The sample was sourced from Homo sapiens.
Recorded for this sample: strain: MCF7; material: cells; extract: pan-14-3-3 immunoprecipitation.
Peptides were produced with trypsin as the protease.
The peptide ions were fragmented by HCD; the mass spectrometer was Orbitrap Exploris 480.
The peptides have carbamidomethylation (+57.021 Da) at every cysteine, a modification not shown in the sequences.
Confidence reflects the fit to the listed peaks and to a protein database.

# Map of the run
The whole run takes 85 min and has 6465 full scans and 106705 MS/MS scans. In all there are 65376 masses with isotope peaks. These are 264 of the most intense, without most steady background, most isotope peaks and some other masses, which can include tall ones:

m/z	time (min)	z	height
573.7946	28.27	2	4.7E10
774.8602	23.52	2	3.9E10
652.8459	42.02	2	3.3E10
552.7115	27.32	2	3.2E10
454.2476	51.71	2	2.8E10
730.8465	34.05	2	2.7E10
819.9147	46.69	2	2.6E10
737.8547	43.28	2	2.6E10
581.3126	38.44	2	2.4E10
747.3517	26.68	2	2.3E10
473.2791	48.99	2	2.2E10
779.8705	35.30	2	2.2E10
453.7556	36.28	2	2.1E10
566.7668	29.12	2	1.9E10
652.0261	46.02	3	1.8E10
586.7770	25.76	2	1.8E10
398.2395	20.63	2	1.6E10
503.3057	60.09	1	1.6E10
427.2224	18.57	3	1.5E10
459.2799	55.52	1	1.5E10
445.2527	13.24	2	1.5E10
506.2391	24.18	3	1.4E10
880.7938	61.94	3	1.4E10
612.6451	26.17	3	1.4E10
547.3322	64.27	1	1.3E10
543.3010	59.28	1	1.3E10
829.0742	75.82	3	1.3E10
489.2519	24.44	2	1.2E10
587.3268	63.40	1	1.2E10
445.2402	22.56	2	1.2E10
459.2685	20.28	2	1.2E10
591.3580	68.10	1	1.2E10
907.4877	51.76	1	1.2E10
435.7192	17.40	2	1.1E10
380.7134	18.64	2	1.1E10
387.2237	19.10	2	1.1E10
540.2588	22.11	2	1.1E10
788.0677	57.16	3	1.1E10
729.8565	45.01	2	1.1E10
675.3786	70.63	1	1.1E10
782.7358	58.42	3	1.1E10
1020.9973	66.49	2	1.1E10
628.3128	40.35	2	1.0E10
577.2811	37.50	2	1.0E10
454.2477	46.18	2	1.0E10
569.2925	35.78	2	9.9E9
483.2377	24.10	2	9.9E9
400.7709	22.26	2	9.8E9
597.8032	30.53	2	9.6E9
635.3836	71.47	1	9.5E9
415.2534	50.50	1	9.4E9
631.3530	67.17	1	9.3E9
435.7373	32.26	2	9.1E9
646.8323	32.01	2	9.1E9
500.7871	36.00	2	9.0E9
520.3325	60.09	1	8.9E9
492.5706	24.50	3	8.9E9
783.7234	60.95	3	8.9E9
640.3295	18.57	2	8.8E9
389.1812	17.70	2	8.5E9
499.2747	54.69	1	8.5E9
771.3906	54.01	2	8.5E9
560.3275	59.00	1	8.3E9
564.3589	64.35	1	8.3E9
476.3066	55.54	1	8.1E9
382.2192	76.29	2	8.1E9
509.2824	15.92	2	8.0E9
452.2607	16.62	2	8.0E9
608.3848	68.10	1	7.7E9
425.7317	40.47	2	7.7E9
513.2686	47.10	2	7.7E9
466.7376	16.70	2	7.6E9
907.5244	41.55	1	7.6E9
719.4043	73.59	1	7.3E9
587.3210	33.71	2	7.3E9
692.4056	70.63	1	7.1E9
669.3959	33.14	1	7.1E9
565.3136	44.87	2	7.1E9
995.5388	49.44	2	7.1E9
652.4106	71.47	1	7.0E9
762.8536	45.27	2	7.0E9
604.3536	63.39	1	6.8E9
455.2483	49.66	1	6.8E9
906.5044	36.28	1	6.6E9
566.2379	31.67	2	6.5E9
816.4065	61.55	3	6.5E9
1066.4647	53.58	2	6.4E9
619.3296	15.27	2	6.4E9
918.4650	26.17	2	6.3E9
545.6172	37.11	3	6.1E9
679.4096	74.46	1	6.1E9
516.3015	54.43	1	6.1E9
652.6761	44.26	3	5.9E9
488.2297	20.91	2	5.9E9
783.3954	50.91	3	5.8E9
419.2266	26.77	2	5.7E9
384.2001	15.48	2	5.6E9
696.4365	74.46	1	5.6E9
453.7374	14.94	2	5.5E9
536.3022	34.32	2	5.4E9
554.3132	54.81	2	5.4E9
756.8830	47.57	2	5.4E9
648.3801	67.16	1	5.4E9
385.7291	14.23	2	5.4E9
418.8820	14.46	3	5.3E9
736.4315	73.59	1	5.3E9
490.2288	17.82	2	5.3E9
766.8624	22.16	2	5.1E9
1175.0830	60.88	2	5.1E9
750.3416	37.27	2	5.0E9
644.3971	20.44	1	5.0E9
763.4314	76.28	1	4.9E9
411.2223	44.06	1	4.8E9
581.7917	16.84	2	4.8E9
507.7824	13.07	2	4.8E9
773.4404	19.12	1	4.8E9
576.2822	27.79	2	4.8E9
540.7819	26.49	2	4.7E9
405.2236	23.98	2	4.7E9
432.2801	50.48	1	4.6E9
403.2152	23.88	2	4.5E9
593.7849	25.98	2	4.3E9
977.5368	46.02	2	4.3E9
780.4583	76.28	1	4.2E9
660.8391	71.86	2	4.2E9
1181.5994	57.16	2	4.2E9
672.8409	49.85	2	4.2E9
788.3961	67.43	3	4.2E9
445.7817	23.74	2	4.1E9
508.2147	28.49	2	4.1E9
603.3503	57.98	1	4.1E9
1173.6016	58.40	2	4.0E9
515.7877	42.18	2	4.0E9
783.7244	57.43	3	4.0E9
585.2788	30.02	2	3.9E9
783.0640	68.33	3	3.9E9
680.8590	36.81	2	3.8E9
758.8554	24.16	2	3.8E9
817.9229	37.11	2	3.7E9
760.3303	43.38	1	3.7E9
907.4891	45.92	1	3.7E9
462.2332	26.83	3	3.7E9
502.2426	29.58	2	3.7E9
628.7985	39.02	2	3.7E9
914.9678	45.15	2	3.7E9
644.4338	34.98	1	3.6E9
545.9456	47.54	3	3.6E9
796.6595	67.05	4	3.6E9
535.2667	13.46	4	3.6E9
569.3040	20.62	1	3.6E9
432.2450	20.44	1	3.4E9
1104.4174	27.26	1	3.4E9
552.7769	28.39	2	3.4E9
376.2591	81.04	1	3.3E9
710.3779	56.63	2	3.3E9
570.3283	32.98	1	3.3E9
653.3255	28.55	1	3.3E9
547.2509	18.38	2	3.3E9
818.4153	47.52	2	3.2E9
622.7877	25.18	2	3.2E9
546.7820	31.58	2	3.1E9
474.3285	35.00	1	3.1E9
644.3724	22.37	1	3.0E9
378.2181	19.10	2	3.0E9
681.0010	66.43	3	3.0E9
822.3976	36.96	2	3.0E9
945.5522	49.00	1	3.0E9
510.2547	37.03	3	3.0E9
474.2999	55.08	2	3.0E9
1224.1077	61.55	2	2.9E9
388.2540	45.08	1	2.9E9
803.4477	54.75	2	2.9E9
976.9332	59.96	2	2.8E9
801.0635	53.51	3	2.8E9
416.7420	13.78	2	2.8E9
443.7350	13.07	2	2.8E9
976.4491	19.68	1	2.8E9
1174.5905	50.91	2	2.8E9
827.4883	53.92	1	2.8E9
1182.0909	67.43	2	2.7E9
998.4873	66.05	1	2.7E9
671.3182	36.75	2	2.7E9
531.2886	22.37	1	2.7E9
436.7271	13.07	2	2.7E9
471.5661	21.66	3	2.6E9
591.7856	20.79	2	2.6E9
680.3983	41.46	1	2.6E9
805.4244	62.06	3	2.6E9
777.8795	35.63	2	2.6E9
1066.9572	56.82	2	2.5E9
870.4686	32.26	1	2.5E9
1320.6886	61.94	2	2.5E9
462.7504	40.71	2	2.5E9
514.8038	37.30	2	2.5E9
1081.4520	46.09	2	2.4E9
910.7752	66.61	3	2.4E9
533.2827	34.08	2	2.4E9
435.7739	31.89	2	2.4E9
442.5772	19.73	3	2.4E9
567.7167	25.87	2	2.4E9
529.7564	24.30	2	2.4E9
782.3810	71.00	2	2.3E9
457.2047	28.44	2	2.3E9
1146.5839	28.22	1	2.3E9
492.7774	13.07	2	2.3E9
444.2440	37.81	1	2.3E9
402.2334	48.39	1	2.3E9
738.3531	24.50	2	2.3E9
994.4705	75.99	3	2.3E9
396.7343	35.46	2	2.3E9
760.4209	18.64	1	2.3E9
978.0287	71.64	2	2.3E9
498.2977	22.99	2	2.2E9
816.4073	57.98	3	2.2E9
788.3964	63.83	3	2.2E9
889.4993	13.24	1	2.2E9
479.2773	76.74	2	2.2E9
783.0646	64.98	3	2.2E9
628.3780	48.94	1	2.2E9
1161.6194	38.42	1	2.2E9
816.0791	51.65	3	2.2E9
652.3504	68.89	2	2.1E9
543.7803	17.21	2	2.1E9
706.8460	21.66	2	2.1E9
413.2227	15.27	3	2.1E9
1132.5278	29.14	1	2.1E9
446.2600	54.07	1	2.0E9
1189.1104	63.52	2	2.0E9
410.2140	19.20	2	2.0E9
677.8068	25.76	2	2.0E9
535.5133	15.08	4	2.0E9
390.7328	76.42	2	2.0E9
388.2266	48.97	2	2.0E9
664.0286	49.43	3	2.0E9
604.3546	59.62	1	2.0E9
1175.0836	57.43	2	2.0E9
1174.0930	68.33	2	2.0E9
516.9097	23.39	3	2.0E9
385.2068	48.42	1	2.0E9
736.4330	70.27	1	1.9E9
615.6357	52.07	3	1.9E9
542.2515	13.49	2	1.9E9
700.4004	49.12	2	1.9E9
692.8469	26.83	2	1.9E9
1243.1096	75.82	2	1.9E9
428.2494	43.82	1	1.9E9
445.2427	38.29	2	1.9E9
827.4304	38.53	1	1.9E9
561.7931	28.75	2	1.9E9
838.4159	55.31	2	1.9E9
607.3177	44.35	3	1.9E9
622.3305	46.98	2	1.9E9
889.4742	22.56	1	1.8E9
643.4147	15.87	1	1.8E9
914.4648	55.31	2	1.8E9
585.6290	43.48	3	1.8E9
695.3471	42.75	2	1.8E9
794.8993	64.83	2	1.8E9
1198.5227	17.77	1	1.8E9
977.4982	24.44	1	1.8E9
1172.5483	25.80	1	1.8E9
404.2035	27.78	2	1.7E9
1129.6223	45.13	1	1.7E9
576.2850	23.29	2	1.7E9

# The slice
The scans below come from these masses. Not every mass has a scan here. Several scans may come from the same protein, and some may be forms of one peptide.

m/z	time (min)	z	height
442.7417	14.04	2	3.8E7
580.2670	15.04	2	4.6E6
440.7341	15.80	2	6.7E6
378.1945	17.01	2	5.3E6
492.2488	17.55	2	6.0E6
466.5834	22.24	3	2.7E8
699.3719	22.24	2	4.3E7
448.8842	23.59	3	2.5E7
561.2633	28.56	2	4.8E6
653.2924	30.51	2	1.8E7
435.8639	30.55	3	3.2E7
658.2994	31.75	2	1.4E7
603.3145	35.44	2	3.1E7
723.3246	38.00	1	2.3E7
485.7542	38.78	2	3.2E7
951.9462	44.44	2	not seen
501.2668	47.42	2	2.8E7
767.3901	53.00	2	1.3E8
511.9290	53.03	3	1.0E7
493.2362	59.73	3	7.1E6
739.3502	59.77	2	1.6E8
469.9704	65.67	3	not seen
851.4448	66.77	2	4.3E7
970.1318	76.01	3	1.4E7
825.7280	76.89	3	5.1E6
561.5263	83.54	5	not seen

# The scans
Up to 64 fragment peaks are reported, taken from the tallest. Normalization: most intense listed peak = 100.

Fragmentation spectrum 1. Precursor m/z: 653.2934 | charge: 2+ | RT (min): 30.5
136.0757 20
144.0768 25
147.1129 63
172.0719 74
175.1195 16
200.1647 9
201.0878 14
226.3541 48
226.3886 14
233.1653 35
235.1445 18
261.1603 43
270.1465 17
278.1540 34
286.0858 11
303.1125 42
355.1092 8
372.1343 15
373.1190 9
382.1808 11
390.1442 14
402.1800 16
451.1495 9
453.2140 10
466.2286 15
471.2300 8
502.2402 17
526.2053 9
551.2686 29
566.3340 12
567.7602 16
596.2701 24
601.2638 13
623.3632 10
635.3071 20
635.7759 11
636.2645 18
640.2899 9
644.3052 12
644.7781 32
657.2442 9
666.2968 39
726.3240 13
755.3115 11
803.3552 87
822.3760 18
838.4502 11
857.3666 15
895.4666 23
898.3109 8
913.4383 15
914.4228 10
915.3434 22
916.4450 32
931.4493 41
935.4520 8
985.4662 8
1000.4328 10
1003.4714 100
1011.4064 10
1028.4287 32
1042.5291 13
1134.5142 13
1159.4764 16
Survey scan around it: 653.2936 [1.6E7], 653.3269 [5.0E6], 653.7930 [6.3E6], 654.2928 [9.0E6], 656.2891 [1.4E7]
Annotation: 147.1129 y1 +K, 278.1540 y2 +M, 551.2686 y4 +CL, 666.2968 y5 +D, 803.3552 y6 +H, 402.1800 y6(2+), 916.4450 y7 +L, 1003.4714 y8 +S, 502.2402 y8(2+), 1134.5142 y9 +M, 567.7602 y9(2+), 596.2701 y10(2+) +G, 172.0719 b2 +NG, 303.1125 b3 +M, 390.1442 b4 +S, 640.2899 b6 +LH, 755.3115 b7 +D, 915.3434 b8 +C, 1028.4287 b9 +L, 1159.4764 b10 +M, 985.4662 y8-18, 286.0858 b3-17, 372.1343 b4-18, 373.1190 b4-17, 898.3109 b8-17, 1011.4064 b9-17, 144.0768 a2, 1000.4328 a9, 644.7781 p-17(2+), 526.2053 int(LHDC)
Ranked matches: {"NGMSLHDCLMK": "99%"}
Source protein: RAF proto-oncogene serine/threonine-protein kinase (RAF1, P04049)

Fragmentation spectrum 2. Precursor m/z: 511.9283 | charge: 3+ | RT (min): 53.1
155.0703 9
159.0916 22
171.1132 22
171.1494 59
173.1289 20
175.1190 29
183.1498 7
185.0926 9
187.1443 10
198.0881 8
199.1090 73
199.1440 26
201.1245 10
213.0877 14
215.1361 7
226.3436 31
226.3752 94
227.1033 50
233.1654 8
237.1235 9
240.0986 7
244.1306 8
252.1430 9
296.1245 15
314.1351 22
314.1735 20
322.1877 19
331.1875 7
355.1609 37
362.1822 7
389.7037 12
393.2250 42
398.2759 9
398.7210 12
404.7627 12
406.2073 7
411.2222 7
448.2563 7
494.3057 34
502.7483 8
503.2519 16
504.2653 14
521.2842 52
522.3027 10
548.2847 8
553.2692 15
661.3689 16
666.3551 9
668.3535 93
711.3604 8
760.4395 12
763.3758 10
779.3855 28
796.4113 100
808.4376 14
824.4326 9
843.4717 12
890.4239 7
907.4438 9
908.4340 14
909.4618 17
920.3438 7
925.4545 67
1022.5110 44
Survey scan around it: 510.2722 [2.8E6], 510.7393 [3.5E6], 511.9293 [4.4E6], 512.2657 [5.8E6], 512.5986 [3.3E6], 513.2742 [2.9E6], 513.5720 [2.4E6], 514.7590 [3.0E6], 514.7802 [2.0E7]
Annotation: 175.1190 y1 +R, 322.1877 y2 +F, 393.2250 y3 +A, 521.2842 y4 +Q, 668.3535 y5 +F, 796.4113 y6 +Q, 925.4545 y7 +E, 1022.5110 y8 +P, 199.1440 b2 +VV, 314.1735 b3 +D, 411.2222 b4 +P, 779.3855 y6-17, 907.4438 y7-18, 908.4340 y7-17, 502.7483 y8-18(2+), 171.1494 a2, 171.1132 int(PT-28), 185.0926 int(DP-28), 199.1090 int(PT), 213.0877 int(DP), 227.1033 int(PE), 296.1245 int(DPT-18), 314.1351 int(DPT), 355.1609 int(PEQ)
Ranked matches: {"VVDPTPEQFQAFR": "99%"}
Source protein: RAF proto-oncogene serine/threonine-protein kinase (RAF1, P04049)

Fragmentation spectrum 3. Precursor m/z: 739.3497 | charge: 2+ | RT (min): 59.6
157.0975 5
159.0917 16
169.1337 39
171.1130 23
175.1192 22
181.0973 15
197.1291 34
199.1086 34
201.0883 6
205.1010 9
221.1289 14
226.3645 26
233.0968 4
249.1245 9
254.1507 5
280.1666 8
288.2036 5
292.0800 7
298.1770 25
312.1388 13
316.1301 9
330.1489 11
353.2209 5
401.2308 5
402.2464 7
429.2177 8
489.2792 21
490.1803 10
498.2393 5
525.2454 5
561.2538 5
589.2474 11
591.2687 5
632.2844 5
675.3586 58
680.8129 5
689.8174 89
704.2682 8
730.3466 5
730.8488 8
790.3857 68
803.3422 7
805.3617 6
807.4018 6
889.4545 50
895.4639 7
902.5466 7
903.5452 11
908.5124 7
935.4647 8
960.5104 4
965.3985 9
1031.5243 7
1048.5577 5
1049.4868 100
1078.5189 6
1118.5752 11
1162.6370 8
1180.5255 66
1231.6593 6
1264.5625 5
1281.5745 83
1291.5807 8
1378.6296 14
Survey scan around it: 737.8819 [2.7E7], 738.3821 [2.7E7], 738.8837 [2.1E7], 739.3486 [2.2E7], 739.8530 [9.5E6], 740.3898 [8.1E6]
Annotation: 175.1192 y1 +R, 288.2036 y2 +I, 402.2464 y3 +N, 489.2792 y4 +S, 675.3586 y5 +W, 790.3857 y6 +D, 889.4545 y7 +V, 1049.4868 y8 +C, 525.2454 y8(2+), 1180.5255 y9 +M, 1281.5745 y10 +T, 1378.6296 y11 +P, 689.8174 y11(2+), 197.1291 b2 +VP, 298.1770 b3 +T, 429.2177 b4 +M, 589.2474 b5 +C, 803.3422 b7 +VD, 632.2844 y10-18(2+), 680.8129 y11-18(2+), 280.1666 b3-18, 169.1337 a2, 561.2538 a5, 730.3466 p-18(2+), 171.1130 int(PT-28), 181.0973 int(PT-18), 199.1086 int(PT), 205.1010 int(TM-28), 233.0968 int(TM), 292.0800 int(MC), 312.1388 int(PTM-18), 330.1489 int(PTM), 490.1803 int(PTMC), 159.0917 imm W, 730.8488 p-18(2+) isotope
Ranked matches: {"VPTMCVDWSNIR": "99%"}
Source protein: RAF proto-oncogene serine/threonine-protein kinase (RAF1, P04049)

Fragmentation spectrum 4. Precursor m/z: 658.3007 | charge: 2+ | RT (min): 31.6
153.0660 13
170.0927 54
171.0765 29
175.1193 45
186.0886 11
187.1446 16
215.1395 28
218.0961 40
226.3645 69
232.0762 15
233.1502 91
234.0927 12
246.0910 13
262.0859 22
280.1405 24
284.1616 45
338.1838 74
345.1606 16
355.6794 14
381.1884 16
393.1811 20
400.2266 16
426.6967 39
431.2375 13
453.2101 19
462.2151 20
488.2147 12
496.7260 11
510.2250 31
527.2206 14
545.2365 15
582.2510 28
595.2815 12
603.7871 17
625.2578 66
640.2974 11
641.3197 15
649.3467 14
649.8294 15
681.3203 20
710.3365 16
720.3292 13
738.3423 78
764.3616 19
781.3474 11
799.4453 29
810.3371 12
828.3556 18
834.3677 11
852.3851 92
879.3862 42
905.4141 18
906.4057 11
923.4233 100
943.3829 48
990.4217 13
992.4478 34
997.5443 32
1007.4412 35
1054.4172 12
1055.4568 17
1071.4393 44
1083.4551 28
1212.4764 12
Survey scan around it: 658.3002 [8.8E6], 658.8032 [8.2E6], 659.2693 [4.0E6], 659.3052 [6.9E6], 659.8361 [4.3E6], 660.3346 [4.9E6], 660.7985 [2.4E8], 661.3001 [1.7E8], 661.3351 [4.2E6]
Annotation: 233.1502 y2 +TL, 393.1811 y3 +C, 280.1405 b3 +AAH, 381.1884 b4 +T, 625.2578 b6 +ED, 738.3423 b7 +I, 852.3851 b8 +N, 426.6967 b8(2+), 923.4233 b9 +A, 462.2151 b9(2+), 1083.4551 b10 +C, 215.1395 y2-18, 720.3292 b7-18, 834.3677 b8-18, 905.4141 b9-18, 453.2101 b9-18(2+), 1055.4568 a10
Ranked matches: {"AAHTEDINACTL": "99%"}
Source protein: RAF proto-oncogene serine/threonine-protein kinase (RAF1, P04049)

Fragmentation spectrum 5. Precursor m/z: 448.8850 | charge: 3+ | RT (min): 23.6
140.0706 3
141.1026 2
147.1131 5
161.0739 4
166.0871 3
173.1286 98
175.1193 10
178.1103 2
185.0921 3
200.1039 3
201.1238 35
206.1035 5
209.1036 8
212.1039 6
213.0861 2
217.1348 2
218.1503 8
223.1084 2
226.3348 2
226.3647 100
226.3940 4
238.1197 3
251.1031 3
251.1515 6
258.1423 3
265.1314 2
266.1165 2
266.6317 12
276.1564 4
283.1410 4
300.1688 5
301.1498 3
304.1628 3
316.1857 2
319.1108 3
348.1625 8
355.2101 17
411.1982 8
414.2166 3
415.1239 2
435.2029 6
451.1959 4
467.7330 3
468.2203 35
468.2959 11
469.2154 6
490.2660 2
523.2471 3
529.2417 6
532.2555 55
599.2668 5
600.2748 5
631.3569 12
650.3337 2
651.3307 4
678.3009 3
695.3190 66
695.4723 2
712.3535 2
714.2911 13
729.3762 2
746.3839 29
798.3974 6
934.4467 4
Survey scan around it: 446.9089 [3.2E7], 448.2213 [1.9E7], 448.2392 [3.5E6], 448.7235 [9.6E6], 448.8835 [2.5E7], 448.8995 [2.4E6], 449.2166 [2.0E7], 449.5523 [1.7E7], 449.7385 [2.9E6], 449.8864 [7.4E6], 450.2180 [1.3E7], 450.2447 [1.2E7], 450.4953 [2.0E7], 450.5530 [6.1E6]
Annotation: 147.1131 y1 +K, 218.1503 y2 +A, 355.2101 y3 +H, 178.1103 y3(2+), 468.2959 y4 +L, 631.3569 y5 +Y, 316.1857 y5(2+), 746.3839 y6 +D, 934.4467 y8 +GM, 467.7330 y8(2+), 212.1039 b2 +QT[Dehydrated], 283.1410 b3 +A, 411.1982 b4 +Q, 468.2203 b5 +G, 599.2668 b6 +M, 714.2911 b7 +D, 201.1238 y2-17, 523.2471 y9-17(2+), 600.2748 y11-17(2+), 265.1314 b3-18, 266.1165 b3-17, 451.1959 b5-17, 414.2166 int(YLH), 529.2417 int(DYLH)
Ranked matches: {"QT[Dehydrated]AQGMDYLHAK": "80%", "other": "20%"}
Source protein: RAF proto-oncogene serine/threonine-protein kinase (RAF1, P04049) (or a close relative), if the peptide is right

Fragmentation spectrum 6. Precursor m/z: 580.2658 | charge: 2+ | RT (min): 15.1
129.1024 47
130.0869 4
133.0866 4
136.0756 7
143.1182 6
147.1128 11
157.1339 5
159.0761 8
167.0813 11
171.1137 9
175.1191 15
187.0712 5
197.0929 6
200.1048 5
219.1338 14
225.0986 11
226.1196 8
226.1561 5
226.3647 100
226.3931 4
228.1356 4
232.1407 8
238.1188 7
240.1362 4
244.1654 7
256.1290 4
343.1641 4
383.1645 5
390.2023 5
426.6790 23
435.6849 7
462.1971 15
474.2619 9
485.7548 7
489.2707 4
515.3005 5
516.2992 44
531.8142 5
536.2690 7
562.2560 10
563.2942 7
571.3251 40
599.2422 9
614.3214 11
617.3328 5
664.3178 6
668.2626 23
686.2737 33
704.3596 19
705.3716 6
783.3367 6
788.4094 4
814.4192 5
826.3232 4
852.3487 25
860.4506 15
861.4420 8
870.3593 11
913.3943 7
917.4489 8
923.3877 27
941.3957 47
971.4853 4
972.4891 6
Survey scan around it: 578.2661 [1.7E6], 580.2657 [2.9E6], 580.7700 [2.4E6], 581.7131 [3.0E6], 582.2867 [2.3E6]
Annotation: 219.1338 y2 +LS, 225.0986 b2 +SH, 599.2422 b6, 686.2737 b7 +S, 870.3593 b9 +PS, 435.6849 b9(2+), 941.3957 b10 +A, 668.2626 b7-18, 383.1645 b8-18(2+), 852.3487 b9-18, 426.6790 b9-18(2+), 923.3877 b10-18, 462.1971 b10-18(2+), 238.1188 int(ASP-18), 256.1290 int(ASP), 343.1641 int(SASP)
Ranked matches: {"SHSESASPSALS": "99%"}
Source protein: RAF proto-oncogene serine/threonine-protein kinase (RAF1, P04049)

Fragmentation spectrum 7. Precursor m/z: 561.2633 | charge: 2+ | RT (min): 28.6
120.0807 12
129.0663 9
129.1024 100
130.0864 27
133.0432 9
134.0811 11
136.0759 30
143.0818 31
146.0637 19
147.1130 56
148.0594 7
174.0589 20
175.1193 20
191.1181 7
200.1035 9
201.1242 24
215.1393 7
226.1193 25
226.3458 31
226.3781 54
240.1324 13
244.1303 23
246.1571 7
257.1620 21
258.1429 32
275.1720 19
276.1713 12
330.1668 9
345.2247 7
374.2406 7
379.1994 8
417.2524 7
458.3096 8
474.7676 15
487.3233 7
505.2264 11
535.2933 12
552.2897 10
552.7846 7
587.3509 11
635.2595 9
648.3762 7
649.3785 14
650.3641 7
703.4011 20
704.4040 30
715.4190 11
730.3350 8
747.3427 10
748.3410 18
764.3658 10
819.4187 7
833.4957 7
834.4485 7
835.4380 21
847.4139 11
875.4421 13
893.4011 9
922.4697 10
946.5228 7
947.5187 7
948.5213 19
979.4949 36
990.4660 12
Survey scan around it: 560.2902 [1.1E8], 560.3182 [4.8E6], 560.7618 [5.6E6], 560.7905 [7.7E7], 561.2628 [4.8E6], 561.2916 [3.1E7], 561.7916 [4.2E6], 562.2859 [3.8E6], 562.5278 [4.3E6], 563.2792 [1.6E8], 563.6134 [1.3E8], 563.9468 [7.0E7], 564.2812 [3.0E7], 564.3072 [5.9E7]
Annotation: 175.1193 y1 +R, 246.1571 y2 +A, 345.2247 y3 +V, 458.3096 y4 +L, 587.3509 y5 +E, 715.4190 y6 +Q, 875.4421 y7 +C, 990.4660 y8 +D, 133.0432 imm C(cam)
Ranked matches: {"MDCQELVAR": "90%"}
Source protein: Metastasis-associated in colon cancer protein 1 (MACC1, Q6ZN28)
Further peaks fit a co-eluting peptide: AAGSGELGVTMK [z=2] - 143.0818 b2, 147.1130 y1, 200.1035 b3, 379.1994 y3, 535.2933 y5, 648.3762 y6

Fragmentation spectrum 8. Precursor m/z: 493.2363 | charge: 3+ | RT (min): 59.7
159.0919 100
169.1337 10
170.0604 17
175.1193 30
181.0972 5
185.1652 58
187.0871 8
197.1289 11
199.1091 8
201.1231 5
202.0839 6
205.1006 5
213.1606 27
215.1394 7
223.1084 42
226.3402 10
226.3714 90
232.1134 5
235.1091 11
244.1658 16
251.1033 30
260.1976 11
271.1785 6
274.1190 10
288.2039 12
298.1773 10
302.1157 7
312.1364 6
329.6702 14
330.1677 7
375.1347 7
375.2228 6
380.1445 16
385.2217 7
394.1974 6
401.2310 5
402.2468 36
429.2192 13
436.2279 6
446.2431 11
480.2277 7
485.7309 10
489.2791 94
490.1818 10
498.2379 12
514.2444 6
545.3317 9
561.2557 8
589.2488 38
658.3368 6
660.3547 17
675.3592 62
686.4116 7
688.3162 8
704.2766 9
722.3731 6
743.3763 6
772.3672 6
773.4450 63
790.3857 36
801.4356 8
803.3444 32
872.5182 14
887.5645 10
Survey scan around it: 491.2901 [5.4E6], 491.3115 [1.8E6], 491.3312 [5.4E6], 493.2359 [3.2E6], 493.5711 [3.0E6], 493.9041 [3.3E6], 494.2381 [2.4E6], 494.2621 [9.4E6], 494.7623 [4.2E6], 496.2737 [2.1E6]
Same neutral mass as scan 3, in a different charge state and at about the same time. Recurring here: scan 3's b5, b7, y1, y2, y3, y4, y5 and y6.
Annotation: 175.1193 y1 +R, 288.2039 y2 +I, 402.2468 y3 +N, 489.2791 y4 +S, 675.3592 y5 +W, 790.3857 y6 +D, 197.1289 b2 +VP, 298.1773 b3 +T, 429.2192 b4 +M, 589.2488 b5 +C, 688.3162 b6 +V, 803.3444 b7 +D, 271.1785 y2-17, 385.2217 y3-17, 658.3368 y5-17, 329.6702 y5-17(2+), 436.2279 y7-18(2+), 169.1337 a2, 561.2557 a5, 181.0972 int(PT-18), 199.1091 int(PT), 202.0839 int(SN), 274.1190 int(WS), 302.1157 int(DW), 375.1347 int(CVD), 490.1818 int(PTMC), 704.2766 int(PTMCVD), 159.0919 imm W
Ranked matches: {"VPTMCVDWSNIR": "99%"}
Source protein: RAF proto-oncogene serine/threonine-protein kinase (RAF1, P04049)

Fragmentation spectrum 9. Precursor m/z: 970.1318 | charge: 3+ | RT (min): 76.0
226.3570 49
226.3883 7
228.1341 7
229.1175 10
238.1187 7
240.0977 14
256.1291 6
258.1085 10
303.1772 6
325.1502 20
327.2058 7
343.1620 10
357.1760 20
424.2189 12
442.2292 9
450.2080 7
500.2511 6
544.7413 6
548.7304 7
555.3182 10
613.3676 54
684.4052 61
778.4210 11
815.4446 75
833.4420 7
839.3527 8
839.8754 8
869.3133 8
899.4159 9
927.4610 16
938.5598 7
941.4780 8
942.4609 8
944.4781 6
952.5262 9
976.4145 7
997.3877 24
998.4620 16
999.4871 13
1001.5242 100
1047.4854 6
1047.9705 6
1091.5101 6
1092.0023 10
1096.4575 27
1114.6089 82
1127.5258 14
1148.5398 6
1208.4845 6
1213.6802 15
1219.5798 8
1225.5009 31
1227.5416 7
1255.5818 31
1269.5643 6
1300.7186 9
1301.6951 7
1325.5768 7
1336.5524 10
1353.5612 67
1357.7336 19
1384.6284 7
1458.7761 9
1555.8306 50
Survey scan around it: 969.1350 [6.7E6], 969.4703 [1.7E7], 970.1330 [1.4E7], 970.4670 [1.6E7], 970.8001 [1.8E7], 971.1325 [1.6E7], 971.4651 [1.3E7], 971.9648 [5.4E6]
Annotation: 613.3676 y5, 684.4052 y6 +A, 815.4446 y7 +M, 1001.5242 y8 +W, 1114.6089 y9 +L, 1213.6802 y10 +V, 1300.7186 y11 +S, 1357.7336 y12 +G, 1458.7761 y13 +T, 1555.8306 y14 +P, 778.4210 y14(2+), 997.3877 b8, 1096.4575 b9 +V, 548.7304 b9(2+), 1225.5009 b10 +E, 1353.5612 b11 +Q, 1047.4854 b18(2+), 833.4420 y15-18(2+), 899.4159 b8-98, 450.2080 b8-98(2+), 1127.5258 b10-98, 1208.4845 b10-17, 1255.5818 b11-98, 839.3527 b15-18(2+), 228.1341 int(QV), 229.1175 int(VE), 238.1187 int(PTG-18), 240.0977 int(EQ-18), 256.1291 int(PTG), 258.1085 int(EQ), 343.1620 int(PTGS), 357.1760 int(QVE), 442.2292 int(PTGSV), 555.3182 int(PTGSVL)
Ranked matches: {"SRWSGS[Phospho]QQVEQPTGSVLWMAPEVIR": "35%", "SRWS[Phospho]GSQQVEQPTGSVLWMAPEVIR": "30%", "S[Phospho]RWSGSQQVEQPTGSVLWMAPEVIR": "25%"}
Too few site-determining ions to place the modification firmly.
Source protein: RAF proto-oncogene serine/threonine-protein kinase (RAF1, P04049)

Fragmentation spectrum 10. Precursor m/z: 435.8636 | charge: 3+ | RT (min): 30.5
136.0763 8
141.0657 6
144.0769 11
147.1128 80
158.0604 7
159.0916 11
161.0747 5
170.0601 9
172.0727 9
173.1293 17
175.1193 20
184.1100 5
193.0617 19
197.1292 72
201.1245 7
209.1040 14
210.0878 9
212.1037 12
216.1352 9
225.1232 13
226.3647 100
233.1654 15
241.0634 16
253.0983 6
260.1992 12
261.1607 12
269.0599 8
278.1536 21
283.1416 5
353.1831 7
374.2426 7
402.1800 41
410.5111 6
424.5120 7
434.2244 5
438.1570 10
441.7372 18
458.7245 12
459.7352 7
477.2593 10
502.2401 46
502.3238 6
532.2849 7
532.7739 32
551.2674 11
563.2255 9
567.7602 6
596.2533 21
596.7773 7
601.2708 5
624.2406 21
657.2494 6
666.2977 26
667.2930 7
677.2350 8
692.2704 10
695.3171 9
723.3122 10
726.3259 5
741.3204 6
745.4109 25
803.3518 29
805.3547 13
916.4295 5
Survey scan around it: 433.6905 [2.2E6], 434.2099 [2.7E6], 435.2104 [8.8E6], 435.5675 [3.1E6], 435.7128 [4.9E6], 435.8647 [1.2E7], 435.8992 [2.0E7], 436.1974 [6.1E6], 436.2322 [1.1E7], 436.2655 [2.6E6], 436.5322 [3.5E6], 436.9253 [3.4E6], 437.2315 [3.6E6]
Same neutral mass as scan 1, at another charge and at about the same time. Recurring here: scan 1's y2, y4, y5, y6, y6(2+), y7, y8(2+) and y9(2+).
Annotation: 147.1128 y1 +K, 278.1536 y2 +M, 551.2674 y4 +CL, 666.2977 y5 +D, 803.3518 y6 +H, 402.1800 y6(2+), 916.4295 y7 +L, 458.7245 y7(2+), 502.2401 y8(2+) +S, 567.7602 y9(2+) +M, 172.0727 b2 +NG, 144.0769 a2
Ranked matches: {"NGMSLHDCLMK": "99%"}
Source protein: RAF proto-oncogene serine/threonine-protein kinase (RAF1, P04049)

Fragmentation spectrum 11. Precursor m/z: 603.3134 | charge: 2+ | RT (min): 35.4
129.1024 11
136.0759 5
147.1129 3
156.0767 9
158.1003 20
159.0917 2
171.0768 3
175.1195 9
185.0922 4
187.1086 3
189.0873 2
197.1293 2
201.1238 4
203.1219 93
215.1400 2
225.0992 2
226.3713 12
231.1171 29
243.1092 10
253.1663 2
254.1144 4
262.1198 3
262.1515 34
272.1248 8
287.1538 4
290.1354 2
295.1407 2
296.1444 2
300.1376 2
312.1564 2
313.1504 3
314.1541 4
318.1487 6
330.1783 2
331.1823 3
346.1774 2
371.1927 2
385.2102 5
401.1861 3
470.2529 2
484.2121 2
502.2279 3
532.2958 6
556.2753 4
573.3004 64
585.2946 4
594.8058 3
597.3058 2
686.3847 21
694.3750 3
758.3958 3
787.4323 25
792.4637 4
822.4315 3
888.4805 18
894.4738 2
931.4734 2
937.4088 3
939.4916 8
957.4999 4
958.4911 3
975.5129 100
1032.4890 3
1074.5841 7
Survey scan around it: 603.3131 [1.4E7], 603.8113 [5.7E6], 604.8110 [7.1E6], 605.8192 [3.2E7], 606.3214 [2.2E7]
Annotation: 175.1195 y1 +R, 262.1515 y2 +S, 573.3004 y5 +PVD, 287.1538 y5(2+), 686.3847 y6 +L, 787.4323 y7 +T, 888.4805 y8 +T, 975.5129 y9 +S, 1074.5841 y10 +V, 231.1171 b2 +MV, 318.1487 b3 +S, 556.2753 y5-17, 385.2102 y7-18(2+), 957.4999 y9-18, 958.4911 y9-17, 300.1376 b3-18, 401.1861 b4-18, 203.1219 a2, 594.8058 p-17(2+), 171.0768 int(ST-18), 187.1086 int(VS), 189.0873 int(ST), 197.1293 int(PV), 215.1400 int(TL), 272.1248 int(STT-18), 290.1354 int(STT), 312.1564 int(PVD)
Ranked matches: {"MVSTTLPVDSR": "99%"}
Source protein: RAF proto-oncogene serine/threonine-protein kinase (RAF1, P04049)

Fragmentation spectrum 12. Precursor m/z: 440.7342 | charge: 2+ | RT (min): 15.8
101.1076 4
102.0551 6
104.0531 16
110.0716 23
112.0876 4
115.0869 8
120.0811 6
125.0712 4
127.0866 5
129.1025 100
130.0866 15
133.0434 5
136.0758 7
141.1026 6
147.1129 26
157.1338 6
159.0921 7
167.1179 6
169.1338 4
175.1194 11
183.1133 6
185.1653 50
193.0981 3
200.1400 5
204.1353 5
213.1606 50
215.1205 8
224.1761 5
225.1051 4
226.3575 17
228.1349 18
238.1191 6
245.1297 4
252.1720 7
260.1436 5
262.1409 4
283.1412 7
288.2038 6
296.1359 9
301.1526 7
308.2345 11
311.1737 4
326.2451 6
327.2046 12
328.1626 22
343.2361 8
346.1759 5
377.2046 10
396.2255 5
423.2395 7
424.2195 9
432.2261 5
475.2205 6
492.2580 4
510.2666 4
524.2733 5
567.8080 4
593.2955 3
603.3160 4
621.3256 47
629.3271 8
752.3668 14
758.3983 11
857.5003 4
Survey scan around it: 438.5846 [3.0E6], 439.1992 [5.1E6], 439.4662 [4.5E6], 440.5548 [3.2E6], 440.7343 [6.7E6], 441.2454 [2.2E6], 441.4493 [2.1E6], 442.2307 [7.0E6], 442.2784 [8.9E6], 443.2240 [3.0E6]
Annotation: 147.1129 y1 +K, 377.2046 y3 +TE, 524.2733 y4 +F, 621.3256 y5 +P, 752.3668 y6 +M, 260.1436 b2 +KM, 129.1025 y1-18, 130.0866 y1-17, 603.3160 y5-18, 101.1076 a1, 432.2261 p-17(2+), 346.1759 int(PFT), 475.2205 int(PFTE), 102.0551 imm E, 104.0531 imm M, 120.0811 imm F
Ranked matches: {"KMPFTEK": "99%"}
Source protein: X-ray repair cross-complementing protein 6 (XRCC6, P12956)

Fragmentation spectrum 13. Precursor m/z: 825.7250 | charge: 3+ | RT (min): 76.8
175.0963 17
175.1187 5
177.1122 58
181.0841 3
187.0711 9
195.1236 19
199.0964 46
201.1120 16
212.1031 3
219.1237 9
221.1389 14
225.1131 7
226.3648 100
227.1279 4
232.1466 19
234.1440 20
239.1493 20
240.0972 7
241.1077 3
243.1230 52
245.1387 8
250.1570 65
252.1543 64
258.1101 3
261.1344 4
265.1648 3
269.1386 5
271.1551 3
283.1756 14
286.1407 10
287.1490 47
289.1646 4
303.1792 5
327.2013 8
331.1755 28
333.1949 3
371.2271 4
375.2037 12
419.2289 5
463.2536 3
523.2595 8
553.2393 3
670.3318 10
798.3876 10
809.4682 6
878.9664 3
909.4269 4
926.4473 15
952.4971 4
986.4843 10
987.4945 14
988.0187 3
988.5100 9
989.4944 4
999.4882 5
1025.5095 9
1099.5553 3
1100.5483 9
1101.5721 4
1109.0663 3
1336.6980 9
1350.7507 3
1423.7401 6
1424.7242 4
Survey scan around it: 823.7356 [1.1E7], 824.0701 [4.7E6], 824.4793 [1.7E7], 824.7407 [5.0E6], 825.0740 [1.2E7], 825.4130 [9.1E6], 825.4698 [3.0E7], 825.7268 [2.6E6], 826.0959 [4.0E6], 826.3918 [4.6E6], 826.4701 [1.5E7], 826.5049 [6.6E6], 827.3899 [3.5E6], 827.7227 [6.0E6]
Annotation: 175.1187 y1 +R, 303.1792 y2 +Q, 523.2595 y4 +GY, 670.3318 y5 +F, 798.3876 y6 +Q, 926.4473 y7 +Q, 1025.5095 y8 +V, 1336.6980 y11 +PTI, 1423.7401 y12 +S, 187.0711 b2 +DA, 286.1407 b3 +V, 225.1131 y3-17(2+), 909.4269 y7-17
Ranked matches: {"DAVFDGSSCISPTIVQQFGYQR": "90%"}
Source protein: RAF proto-oncogene serine/threonine-protein kinase (RAF1, P04049)

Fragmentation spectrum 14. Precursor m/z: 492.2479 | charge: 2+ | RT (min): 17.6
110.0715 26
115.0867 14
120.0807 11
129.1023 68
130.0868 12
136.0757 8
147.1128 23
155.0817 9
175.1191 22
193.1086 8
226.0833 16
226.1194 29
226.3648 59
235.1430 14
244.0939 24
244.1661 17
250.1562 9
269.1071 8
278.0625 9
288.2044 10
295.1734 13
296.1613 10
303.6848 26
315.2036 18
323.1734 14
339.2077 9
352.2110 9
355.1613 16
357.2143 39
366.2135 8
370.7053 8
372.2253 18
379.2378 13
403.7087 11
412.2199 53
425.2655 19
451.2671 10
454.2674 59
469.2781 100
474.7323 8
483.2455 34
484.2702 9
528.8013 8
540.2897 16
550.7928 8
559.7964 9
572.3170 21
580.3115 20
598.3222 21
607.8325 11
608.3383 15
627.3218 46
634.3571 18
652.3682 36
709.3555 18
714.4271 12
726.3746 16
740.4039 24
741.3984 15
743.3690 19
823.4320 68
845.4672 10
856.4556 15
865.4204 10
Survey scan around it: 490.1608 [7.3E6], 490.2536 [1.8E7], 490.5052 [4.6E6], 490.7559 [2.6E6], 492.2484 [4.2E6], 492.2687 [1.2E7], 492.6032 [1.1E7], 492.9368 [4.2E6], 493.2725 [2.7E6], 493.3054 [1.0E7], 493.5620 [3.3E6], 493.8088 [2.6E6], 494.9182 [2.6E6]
Annotation: 175.1191 y1 +R, 288.2044 y2 +L, 425.2655 y3 +H, 540.2897 y4 +D, 627.3218 y5 +S, 740.4039 y6 +L, 370.7053 y6(2+), 244.0939 b2 +EN, 226.0833 b2-18, 483.2455 p-18(2+), 110.0715 imm H
Ranked matches: {"ENLSDHLR": "99%"}
Source protein: NK-tumor recognition protein (NKTR, P30414)
Further peaks fit a co-eluting peptide: KVEPPTPQEPGPAK [z=3] - 147.1128 y1, 315.2036 y3, 357.2143 b3, 372.2253 y4, 454.2674 b4, 469.2781 y5, 598.3222 y6, 652.3682 b6, 726.3746 y7, 823.4320 y8

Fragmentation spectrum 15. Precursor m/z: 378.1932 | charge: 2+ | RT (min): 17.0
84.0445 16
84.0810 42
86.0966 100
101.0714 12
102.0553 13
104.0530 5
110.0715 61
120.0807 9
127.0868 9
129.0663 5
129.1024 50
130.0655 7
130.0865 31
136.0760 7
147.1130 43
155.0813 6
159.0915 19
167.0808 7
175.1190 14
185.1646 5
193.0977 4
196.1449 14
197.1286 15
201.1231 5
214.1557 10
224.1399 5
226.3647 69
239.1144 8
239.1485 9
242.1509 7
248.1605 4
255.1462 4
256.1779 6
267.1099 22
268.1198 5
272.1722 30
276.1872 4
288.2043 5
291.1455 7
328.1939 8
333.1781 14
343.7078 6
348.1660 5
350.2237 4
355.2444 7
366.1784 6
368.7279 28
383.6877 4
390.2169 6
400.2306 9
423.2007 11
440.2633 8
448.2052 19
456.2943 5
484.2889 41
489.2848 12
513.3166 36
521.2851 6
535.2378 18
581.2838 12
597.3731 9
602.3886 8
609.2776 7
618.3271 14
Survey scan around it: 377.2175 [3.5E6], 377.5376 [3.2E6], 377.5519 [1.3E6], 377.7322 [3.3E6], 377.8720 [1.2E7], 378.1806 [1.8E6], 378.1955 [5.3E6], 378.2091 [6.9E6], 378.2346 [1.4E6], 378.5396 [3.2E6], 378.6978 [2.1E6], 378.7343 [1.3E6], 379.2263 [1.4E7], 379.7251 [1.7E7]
Annotation: 175.1190 y1 +R, 390.2169 y4 +GSA, 618.3271 y6 +DL, 366.1784 b3 +HDL, 423.2007 b4 +G, 348.1660 b3-18, 86.0966 imm L/I, 110.0715 imm H
Ranked matches: {"HDLGSAR": "85%", "other": "15%"}
Source protein: Isoform 4 of Succinate dehydrogenase [ubiquinone] cytochrome b small subunit, mitochondrial (SDHD, O14521-4)

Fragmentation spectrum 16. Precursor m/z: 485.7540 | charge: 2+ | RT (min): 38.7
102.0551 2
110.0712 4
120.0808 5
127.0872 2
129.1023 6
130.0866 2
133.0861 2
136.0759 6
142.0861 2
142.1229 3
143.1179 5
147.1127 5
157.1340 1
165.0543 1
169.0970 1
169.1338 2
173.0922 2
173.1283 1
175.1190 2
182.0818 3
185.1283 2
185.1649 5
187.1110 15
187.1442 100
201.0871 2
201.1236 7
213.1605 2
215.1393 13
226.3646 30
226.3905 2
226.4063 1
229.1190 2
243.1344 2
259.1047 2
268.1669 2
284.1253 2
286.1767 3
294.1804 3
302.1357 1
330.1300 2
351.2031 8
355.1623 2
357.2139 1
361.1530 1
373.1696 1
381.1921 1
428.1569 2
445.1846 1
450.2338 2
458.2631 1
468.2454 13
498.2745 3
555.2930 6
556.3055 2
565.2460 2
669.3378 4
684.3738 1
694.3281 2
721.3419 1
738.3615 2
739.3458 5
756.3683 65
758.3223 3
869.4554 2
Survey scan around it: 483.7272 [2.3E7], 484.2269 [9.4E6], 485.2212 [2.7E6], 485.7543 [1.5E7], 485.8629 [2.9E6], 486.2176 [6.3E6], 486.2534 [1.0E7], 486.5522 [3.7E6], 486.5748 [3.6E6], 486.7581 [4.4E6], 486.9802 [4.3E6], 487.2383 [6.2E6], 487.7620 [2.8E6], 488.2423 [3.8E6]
Annotation: 147.1127 y1 +K, 294.1804 y2 +F, 351.2031 y3 +G, 498.2745 y4 +F, 555.2930 y5 +G, 669.3378 y6 +N, 756.3683 y7 +S, 869.4554 y8 +I, 215.1393 b2 +TI, 129.1023 y1-18, 130.0866 y1-17, 738.3615 y7-18, 739.3458 y7-17, 187.1442 a2, 173.1283 int(IS-28), 201.1236 int(IS), 259.1047 int(SNG), 120.0808 imm F
Ranked matches: {"TISNGFGFK": "99%"}
Source protein: RAF proto-oncogene serine/threonine-protein kinase (RAF1, P04049)

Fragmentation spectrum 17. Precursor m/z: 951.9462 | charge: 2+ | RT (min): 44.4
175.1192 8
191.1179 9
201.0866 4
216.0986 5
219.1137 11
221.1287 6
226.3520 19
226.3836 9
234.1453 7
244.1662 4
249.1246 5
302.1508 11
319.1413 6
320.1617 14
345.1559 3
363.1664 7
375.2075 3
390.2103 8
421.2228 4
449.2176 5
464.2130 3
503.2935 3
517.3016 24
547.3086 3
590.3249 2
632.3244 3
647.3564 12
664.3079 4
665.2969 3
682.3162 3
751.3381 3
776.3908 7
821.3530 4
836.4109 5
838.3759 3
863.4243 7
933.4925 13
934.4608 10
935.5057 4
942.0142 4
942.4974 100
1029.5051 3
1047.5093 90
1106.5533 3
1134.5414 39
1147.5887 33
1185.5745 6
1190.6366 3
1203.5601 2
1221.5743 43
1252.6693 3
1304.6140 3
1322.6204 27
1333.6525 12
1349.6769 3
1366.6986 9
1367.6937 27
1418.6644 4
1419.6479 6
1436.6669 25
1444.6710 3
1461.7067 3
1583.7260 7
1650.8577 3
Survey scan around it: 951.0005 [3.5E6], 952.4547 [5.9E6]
Annotation: 175.1192 y1 +R, 390.2103 y3 +SQ, 503.2935 y4 +L, 590.3249 y5 +S, 776.3908 y7 +EG, 863.4243 y8 +S, 1047.5093 y10 +PS, 1134.5414 y11 +S, 1221.5743 y12 +S, 1322.6204 y13 +T, 1436.6669 y14 +N, 1583.7260 y15 +F, 219.1137 b2 +AF, 320.1617 b3 +T, 682.3162 b6 +FNT, 1029.5051 y10-18, 1203.5601 y12-18, 1304.6140 y13-18, 1418.6644 y14-18, 1419.6479 y14-17, 302.1508 b3-18, 449.2176 b4-18, 664.3079 b6-18, 665.2969 b6-17, 751.3381 b7-18, 838.3759 b8-18, 191.1179 a2, 216.0986 int(NT), 221.1287 int(FT-28), 249.1246 int(FT), 345.1559 int(TFN-18), 363.1664 int(TFN), 464.2130 int(TFNT)
Ranked matches: {"AFTFNTSSPSSEGSLSQR": "99%"}
Source protein: RAF proto-oncogene serine/threonine-protein kinase (RAF1, P04049)

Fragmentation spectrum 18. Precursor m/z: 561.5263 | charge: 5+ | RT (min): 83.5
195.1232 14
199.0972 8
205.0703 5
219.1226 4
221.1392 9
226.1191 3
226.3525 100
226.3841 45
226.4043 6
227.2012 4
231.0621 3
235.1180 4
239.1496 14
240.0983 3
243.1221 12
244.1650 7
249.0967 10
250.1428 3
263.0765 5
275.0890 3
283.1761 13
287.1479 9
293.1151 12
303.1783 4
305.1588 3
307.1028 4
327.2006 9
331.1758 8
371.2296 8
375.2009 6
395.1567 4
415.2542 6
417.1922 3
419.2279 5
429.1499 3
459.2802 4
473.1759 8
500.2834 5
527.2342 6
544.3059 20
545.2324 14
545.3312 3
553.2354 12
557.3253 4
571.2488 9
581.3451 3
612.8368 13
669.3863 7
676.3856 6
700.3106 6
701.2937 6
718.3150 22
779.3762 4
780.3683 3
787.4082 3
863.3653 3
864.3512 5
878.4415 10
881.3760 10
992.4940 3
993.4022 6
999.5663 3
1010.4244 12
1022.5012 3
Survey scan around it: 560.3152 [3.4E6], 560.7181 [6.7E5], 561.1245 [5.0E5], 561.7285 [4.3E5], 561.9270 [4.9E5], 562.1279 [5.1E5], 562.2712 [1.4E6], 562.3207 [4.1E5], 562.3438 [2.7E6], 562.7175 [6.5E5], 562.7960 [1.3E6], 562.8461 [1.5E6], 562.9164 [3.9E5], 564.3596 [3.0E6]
Annotation: 244.1650 y2 +PK, 581.3451 y5 +HSL, 676.3856 y12(2+), 999.5663 b8, 500.2834 b8(2+), 612.8368 b10(2+) +PQ, 669.3863 b11(2+) +I, 459.2802 y8-18(2+), 235.1180 b4-17(2+)
Ranked matches: {"VKEERPLFPQILSSIELLQHSLPK isolated at M+2": "65%", "other": "35%"}
Source protein: RAF proto-oncogene serine/threonine-protein kinase (RAF1, P04049), if the peptide is right

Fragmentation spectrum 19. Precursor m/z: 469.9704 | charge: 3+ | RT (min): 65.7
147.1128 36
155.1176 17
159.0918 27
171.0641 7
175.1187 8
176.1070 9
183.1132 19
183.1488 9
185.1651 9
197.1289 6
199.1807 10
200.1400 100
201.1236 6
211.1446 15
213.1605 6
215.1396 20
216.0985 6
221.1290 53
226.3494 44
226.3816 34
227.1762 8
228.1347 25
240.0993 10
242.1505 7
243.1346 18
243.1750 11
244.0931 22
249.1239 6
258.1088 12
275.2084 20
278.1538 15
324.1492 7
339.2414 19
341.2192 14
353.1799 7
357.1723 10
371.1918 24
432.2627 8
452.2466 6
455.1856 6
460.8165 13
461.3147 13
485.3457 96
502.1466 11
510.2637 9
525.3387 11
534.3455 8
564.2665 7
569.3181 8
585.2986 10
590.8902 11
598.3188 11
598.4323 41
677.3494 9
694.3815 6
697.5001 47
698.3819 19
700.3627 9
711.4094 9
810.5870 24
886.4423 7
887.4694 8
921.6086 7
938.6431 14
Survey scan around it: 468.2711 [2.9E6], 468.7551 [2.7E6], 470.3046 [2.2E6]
Annotation: 147.1128 y1 +K, 275.2084 y2 +K, 485.3457 y4 +PL, 243.1750 y4(2+), 598.4323 y5 +L, 697.5001 y6 +V, 810.5870 y7 +I, 938.6431 y8 +Q, 534.3455 y9(2+) +E, 590.8902 y10(2+) +L, 228.1347 b2 +NL, 341.2192 b3 +L, 598.3188 b5 +EQ, 711.4094 b6 +I, 921.6086 y8-17, 461.3147 y8-17(2+), 525.3387 y9-18(2+), 452.2466 b4-18, 694.3815 b6-17, 200.1400 a2, 183.1488 int(LP-28), 185.1651 int(IV-28), 199.1807 int(LL-28), 211.1446 int(LP), 213.1605 int(IV), 215.1396 int(LE-28), 227.1762 int(LL), 240.0993 int(EQ-18), 242.1505 int(QI), 243.1346 int(LE), 258.1088 int(EQ), 339.2414 int(PLK), 353.1799 int(LEQ-18), 371.1918 int(LEQ)
Ranked matches: {"NLLEQIVLPLKK": "99%"}
Source protein: Metastasis-associated in colon cancer protein 1 (MACC1, Q6ZN28)

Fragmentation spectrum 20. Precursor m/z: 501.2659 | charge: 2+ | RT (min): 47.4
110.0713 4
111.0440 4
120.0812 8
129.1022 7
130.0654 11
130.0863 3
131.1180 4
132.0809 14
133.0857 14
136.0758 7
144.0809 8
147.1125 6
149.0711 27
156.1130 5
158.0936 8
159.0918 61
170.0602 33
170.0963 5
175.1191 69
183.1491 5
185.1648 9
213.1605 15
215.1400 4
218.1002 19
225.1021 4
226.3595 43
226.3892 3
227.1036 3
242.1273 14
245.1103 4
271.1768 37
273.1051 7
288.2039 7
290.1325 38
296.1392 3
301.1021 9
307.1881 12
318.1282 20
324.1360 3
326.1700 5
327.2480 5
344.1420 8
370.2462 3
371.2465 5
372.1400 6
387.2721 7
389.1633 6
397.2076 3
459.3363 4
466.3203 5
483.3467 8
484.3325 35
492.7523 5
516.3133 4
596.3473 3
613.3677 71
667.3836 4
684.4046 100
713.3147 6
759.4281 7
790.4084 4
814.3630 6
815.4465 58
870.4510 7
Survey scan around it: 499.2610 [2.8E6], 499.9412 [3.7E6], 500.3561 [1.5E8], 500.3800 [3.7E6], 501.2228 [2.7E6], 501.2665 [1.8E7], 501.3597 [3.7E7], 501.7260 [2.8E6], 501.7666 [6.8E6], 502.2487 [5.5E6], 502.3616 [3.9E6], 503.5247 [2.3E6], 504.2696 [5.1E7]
Annotation: 175.1191 y1 +R, 288.2039 y2 +I, 387.2721 y3 +V, 516.3133 y4 +E, 613.3677 y5 +P, 307.1881 y5(2+), 684.4046 y6 +A, 815.4465 y7 +M, 318.1282 b2 +WM, 389.1633 b3 +A, 158.0936 y1-17, 271.1768 y2-17, 370.2462 y3-17, 596.3473 y5-17, 667.3836 y6-17, 290.1325 a2, 492.7523 p-17(2+), 185.1648 int(VI-28), 213.1605 int(VI), 227.1036 int(PE), 326.1700 int(PEV), 397.2076 int(APEV), 159.0918 imm W
Ranked matches: {"WMAPEVIR": "99%"}
Source protein: RAF proto-oncogene serine/threonine-protein kinase (RAF1, P04049) (or a close relative)

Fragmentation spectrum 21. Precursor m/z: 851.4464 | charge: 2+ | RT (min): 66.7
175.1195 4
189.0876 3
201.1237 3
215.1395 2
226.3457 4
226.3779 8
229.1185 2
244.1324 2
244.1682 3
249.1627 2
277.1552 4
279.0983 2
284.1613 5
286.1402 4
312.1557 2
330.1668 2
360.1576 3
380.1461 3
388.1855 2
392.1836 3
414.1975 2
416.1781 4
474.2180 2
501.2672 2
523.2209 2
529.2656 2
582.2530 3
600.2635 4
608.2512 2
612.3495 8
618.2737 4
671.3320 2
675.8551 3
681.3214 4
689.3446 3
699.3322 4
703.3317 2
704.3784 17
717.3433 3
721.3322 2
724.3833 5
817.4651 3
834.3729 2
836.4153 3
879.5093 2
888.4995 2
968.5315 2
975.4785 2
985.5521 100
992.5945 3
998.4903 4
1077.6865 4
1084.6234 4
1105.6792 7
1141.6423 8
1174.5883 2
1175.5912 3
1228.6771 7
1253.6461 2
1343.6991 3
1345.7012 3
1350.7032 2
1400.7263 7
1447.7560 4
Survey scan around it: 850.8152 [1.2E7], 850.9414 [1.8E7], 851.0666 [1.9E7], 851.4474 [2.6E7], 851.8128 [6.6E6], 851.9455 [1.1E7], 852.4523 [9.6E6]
Annotation: 175.1195 y1 +R, 704.3784 y6, 817.4651 y7 +L, 888.4995 y8 +A, 985.5521 y9 +P, 1084.6234 y10 +V, 1141.6423 y11 +G, 1228.6771 y12 +S, 1343.6991 y13 +D, 1400.7263 y14 +G, 189.0876 b2 +ST, 474.2180 b5 +IGD, 618.2737 b7 +SG, 717.3433 b8 +V, 968.5315 y9-17, 284.1613 b3-18, 600.2635 b7-18, 699.3322 b8-18, 689.3446 a8, 201.1237 int(SL), 215.1395 int(TI), 286.1402 int(IGD)
Ranked matches: {"STIGDSGVPALPSLTMR": "99%"}
Source protein: RAF proto-oncogene serine/threonine-protein kinase (RAF1, P04049)

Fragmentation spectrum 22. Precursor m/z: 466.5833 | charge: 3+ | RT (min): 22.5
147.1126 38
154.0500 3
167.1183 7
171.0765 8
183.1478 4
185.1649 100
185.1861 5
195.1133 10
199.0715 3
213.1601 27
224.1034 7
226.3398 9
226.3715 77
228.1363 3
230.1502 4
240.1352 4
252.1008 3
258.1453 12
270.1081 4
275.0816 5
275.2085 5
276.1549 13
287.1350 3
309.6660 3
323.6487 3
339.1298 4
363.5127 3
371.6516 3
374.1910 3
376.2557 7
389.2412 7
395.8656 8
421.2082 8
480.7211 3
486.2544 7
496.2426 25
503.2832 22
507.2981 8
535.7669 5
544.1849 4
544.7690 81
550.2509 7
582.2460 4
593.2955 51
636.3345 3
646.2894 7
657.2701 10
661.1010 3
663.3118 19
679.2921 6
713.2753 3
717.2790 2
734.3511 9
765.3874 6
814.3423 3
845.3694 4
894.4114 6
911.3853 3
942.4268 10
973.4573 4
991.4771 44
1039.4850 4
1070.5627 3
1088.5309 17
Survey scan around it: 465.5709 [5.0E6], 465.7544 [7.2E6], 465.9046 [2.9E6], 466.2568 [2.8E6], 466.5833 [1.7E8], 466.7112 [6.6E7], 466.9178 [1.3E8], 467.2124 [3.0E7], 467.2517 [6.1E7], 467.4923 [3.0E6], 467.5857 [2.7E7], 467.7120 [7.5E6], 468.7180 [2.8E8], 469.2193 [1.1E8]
Annotation: 147.1126 y1 +K, 275.2085 y2 +K, 376.2557 y3 +T, 507.2981 y4 +M, 636.3345 y5 +E, 765.3874 y6 +E, 991.4771 y8 +PE, 496.2426 y8(2+), 1088.5309 y9 +P, 544.7690 y9(2+), 363.5127 y9(3+), 593.2955 y10(2+) +P, 395.8656 y10(3+), 213.1601 b2 +VL, 309.6660 y5-18(2+), 374.1910 y6-18(2+), 535.7669 y9-18(2+), 185.1649 a2, 167.1183 int(PP-28), 195.1133 int(PP), 230.1502 int(TK), 421.2082 int(PPPE), 550.2509 int(PPPEE), 679.2921 int(PPPEEE), 717.2790 int(PEEEMT)
Ranked matches: {"VLPPPEEEMTKK": "99%"}

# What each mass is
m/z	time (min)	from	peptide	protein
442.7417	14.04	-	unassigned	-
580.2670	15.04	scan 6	SHSESASPSALS	RAF1
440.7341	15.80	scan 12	KMPFTEK	XRCC6
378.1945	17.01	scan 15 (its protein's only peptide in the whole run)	HDLGSAR	SDHD (rests on one peptide)
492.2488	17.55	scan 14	ENLSDHLR	NKTR
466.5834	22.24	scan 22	VLPPPEEEMTKK	-
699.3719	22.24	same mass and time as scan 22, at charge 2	VLPPPEEEMTKK	-
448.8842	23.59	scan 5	QT[Dehydrated]AQGMDYLHAK (uncertain)	RAF1 (or a close relative), if the peptide is right
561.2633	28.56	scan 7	MDCQELVAR	MACC1
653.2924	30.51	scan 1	NGMSLHDCLMK	RAF1
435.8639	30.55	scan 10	NGMSLHDCLMK	RAF1
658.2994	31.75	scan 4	AAHTEDINACTL	RAF1
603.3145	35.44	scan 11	MVSTTLPVDSR	RAF1
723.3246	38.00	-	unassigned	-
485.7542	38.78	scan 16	TISNGFGFK	RAF1
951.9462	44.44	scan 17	AFTFNTSSPSSEGSLSQR	RAF1
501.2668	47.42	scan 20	WMAPEVIR	RAF1 (or a close relative)
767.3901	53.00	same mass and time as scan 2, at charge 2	VVDPTPEQFQAFR	RAF1
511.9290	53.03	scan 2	VVDPTPEQFQAFR	RAF1
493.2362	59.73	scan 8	VPTMCVDWSNIR	RAF1
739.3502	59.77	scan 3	VPTMCVDWSNIR	RAF1
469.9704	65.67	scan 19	NLLEQIVLPLKK	MACC1
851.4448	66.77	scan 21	STIGDSGVPALPSLTMR	RAF1
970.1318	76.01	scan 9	SRWSGS[Phospho]QQVEQPTGSVLWMAPEVIR (site uncertain)	RAF1
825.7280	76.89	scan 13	DAVFDGSSCISPTIVQQFGYQR	RAF1
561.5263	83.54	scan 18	VKEERPLFPQILSSIELLQHSLPK isolated at M+2 (uncertain)	RAF1, if the peptide is right

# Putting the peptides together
- Scans 1, 2, 3, 4, 6, 8, 9, 10, 11, 13, 16, 17, 20 and 21: 12 peptides of RAF proto-oncogene serine/threonine-protein kinase (RAF1, P04049). These scans cover residues 10-40, 74-84, 180-191, 199-215, 237-254, 265-275, 283-294, 379-391, 494-518 and 628-639 of its 648 residues. 1 of the peptides could also come from a close relative. Scans 5 and 18 may belong here too.
- Scans 7 and 19: 2 peptides of Metastasis-associated in colon cancer protein 1 (MACC1, Q6ZN28). These scans cover residues 634-645 and 724-732 of its 852 residues.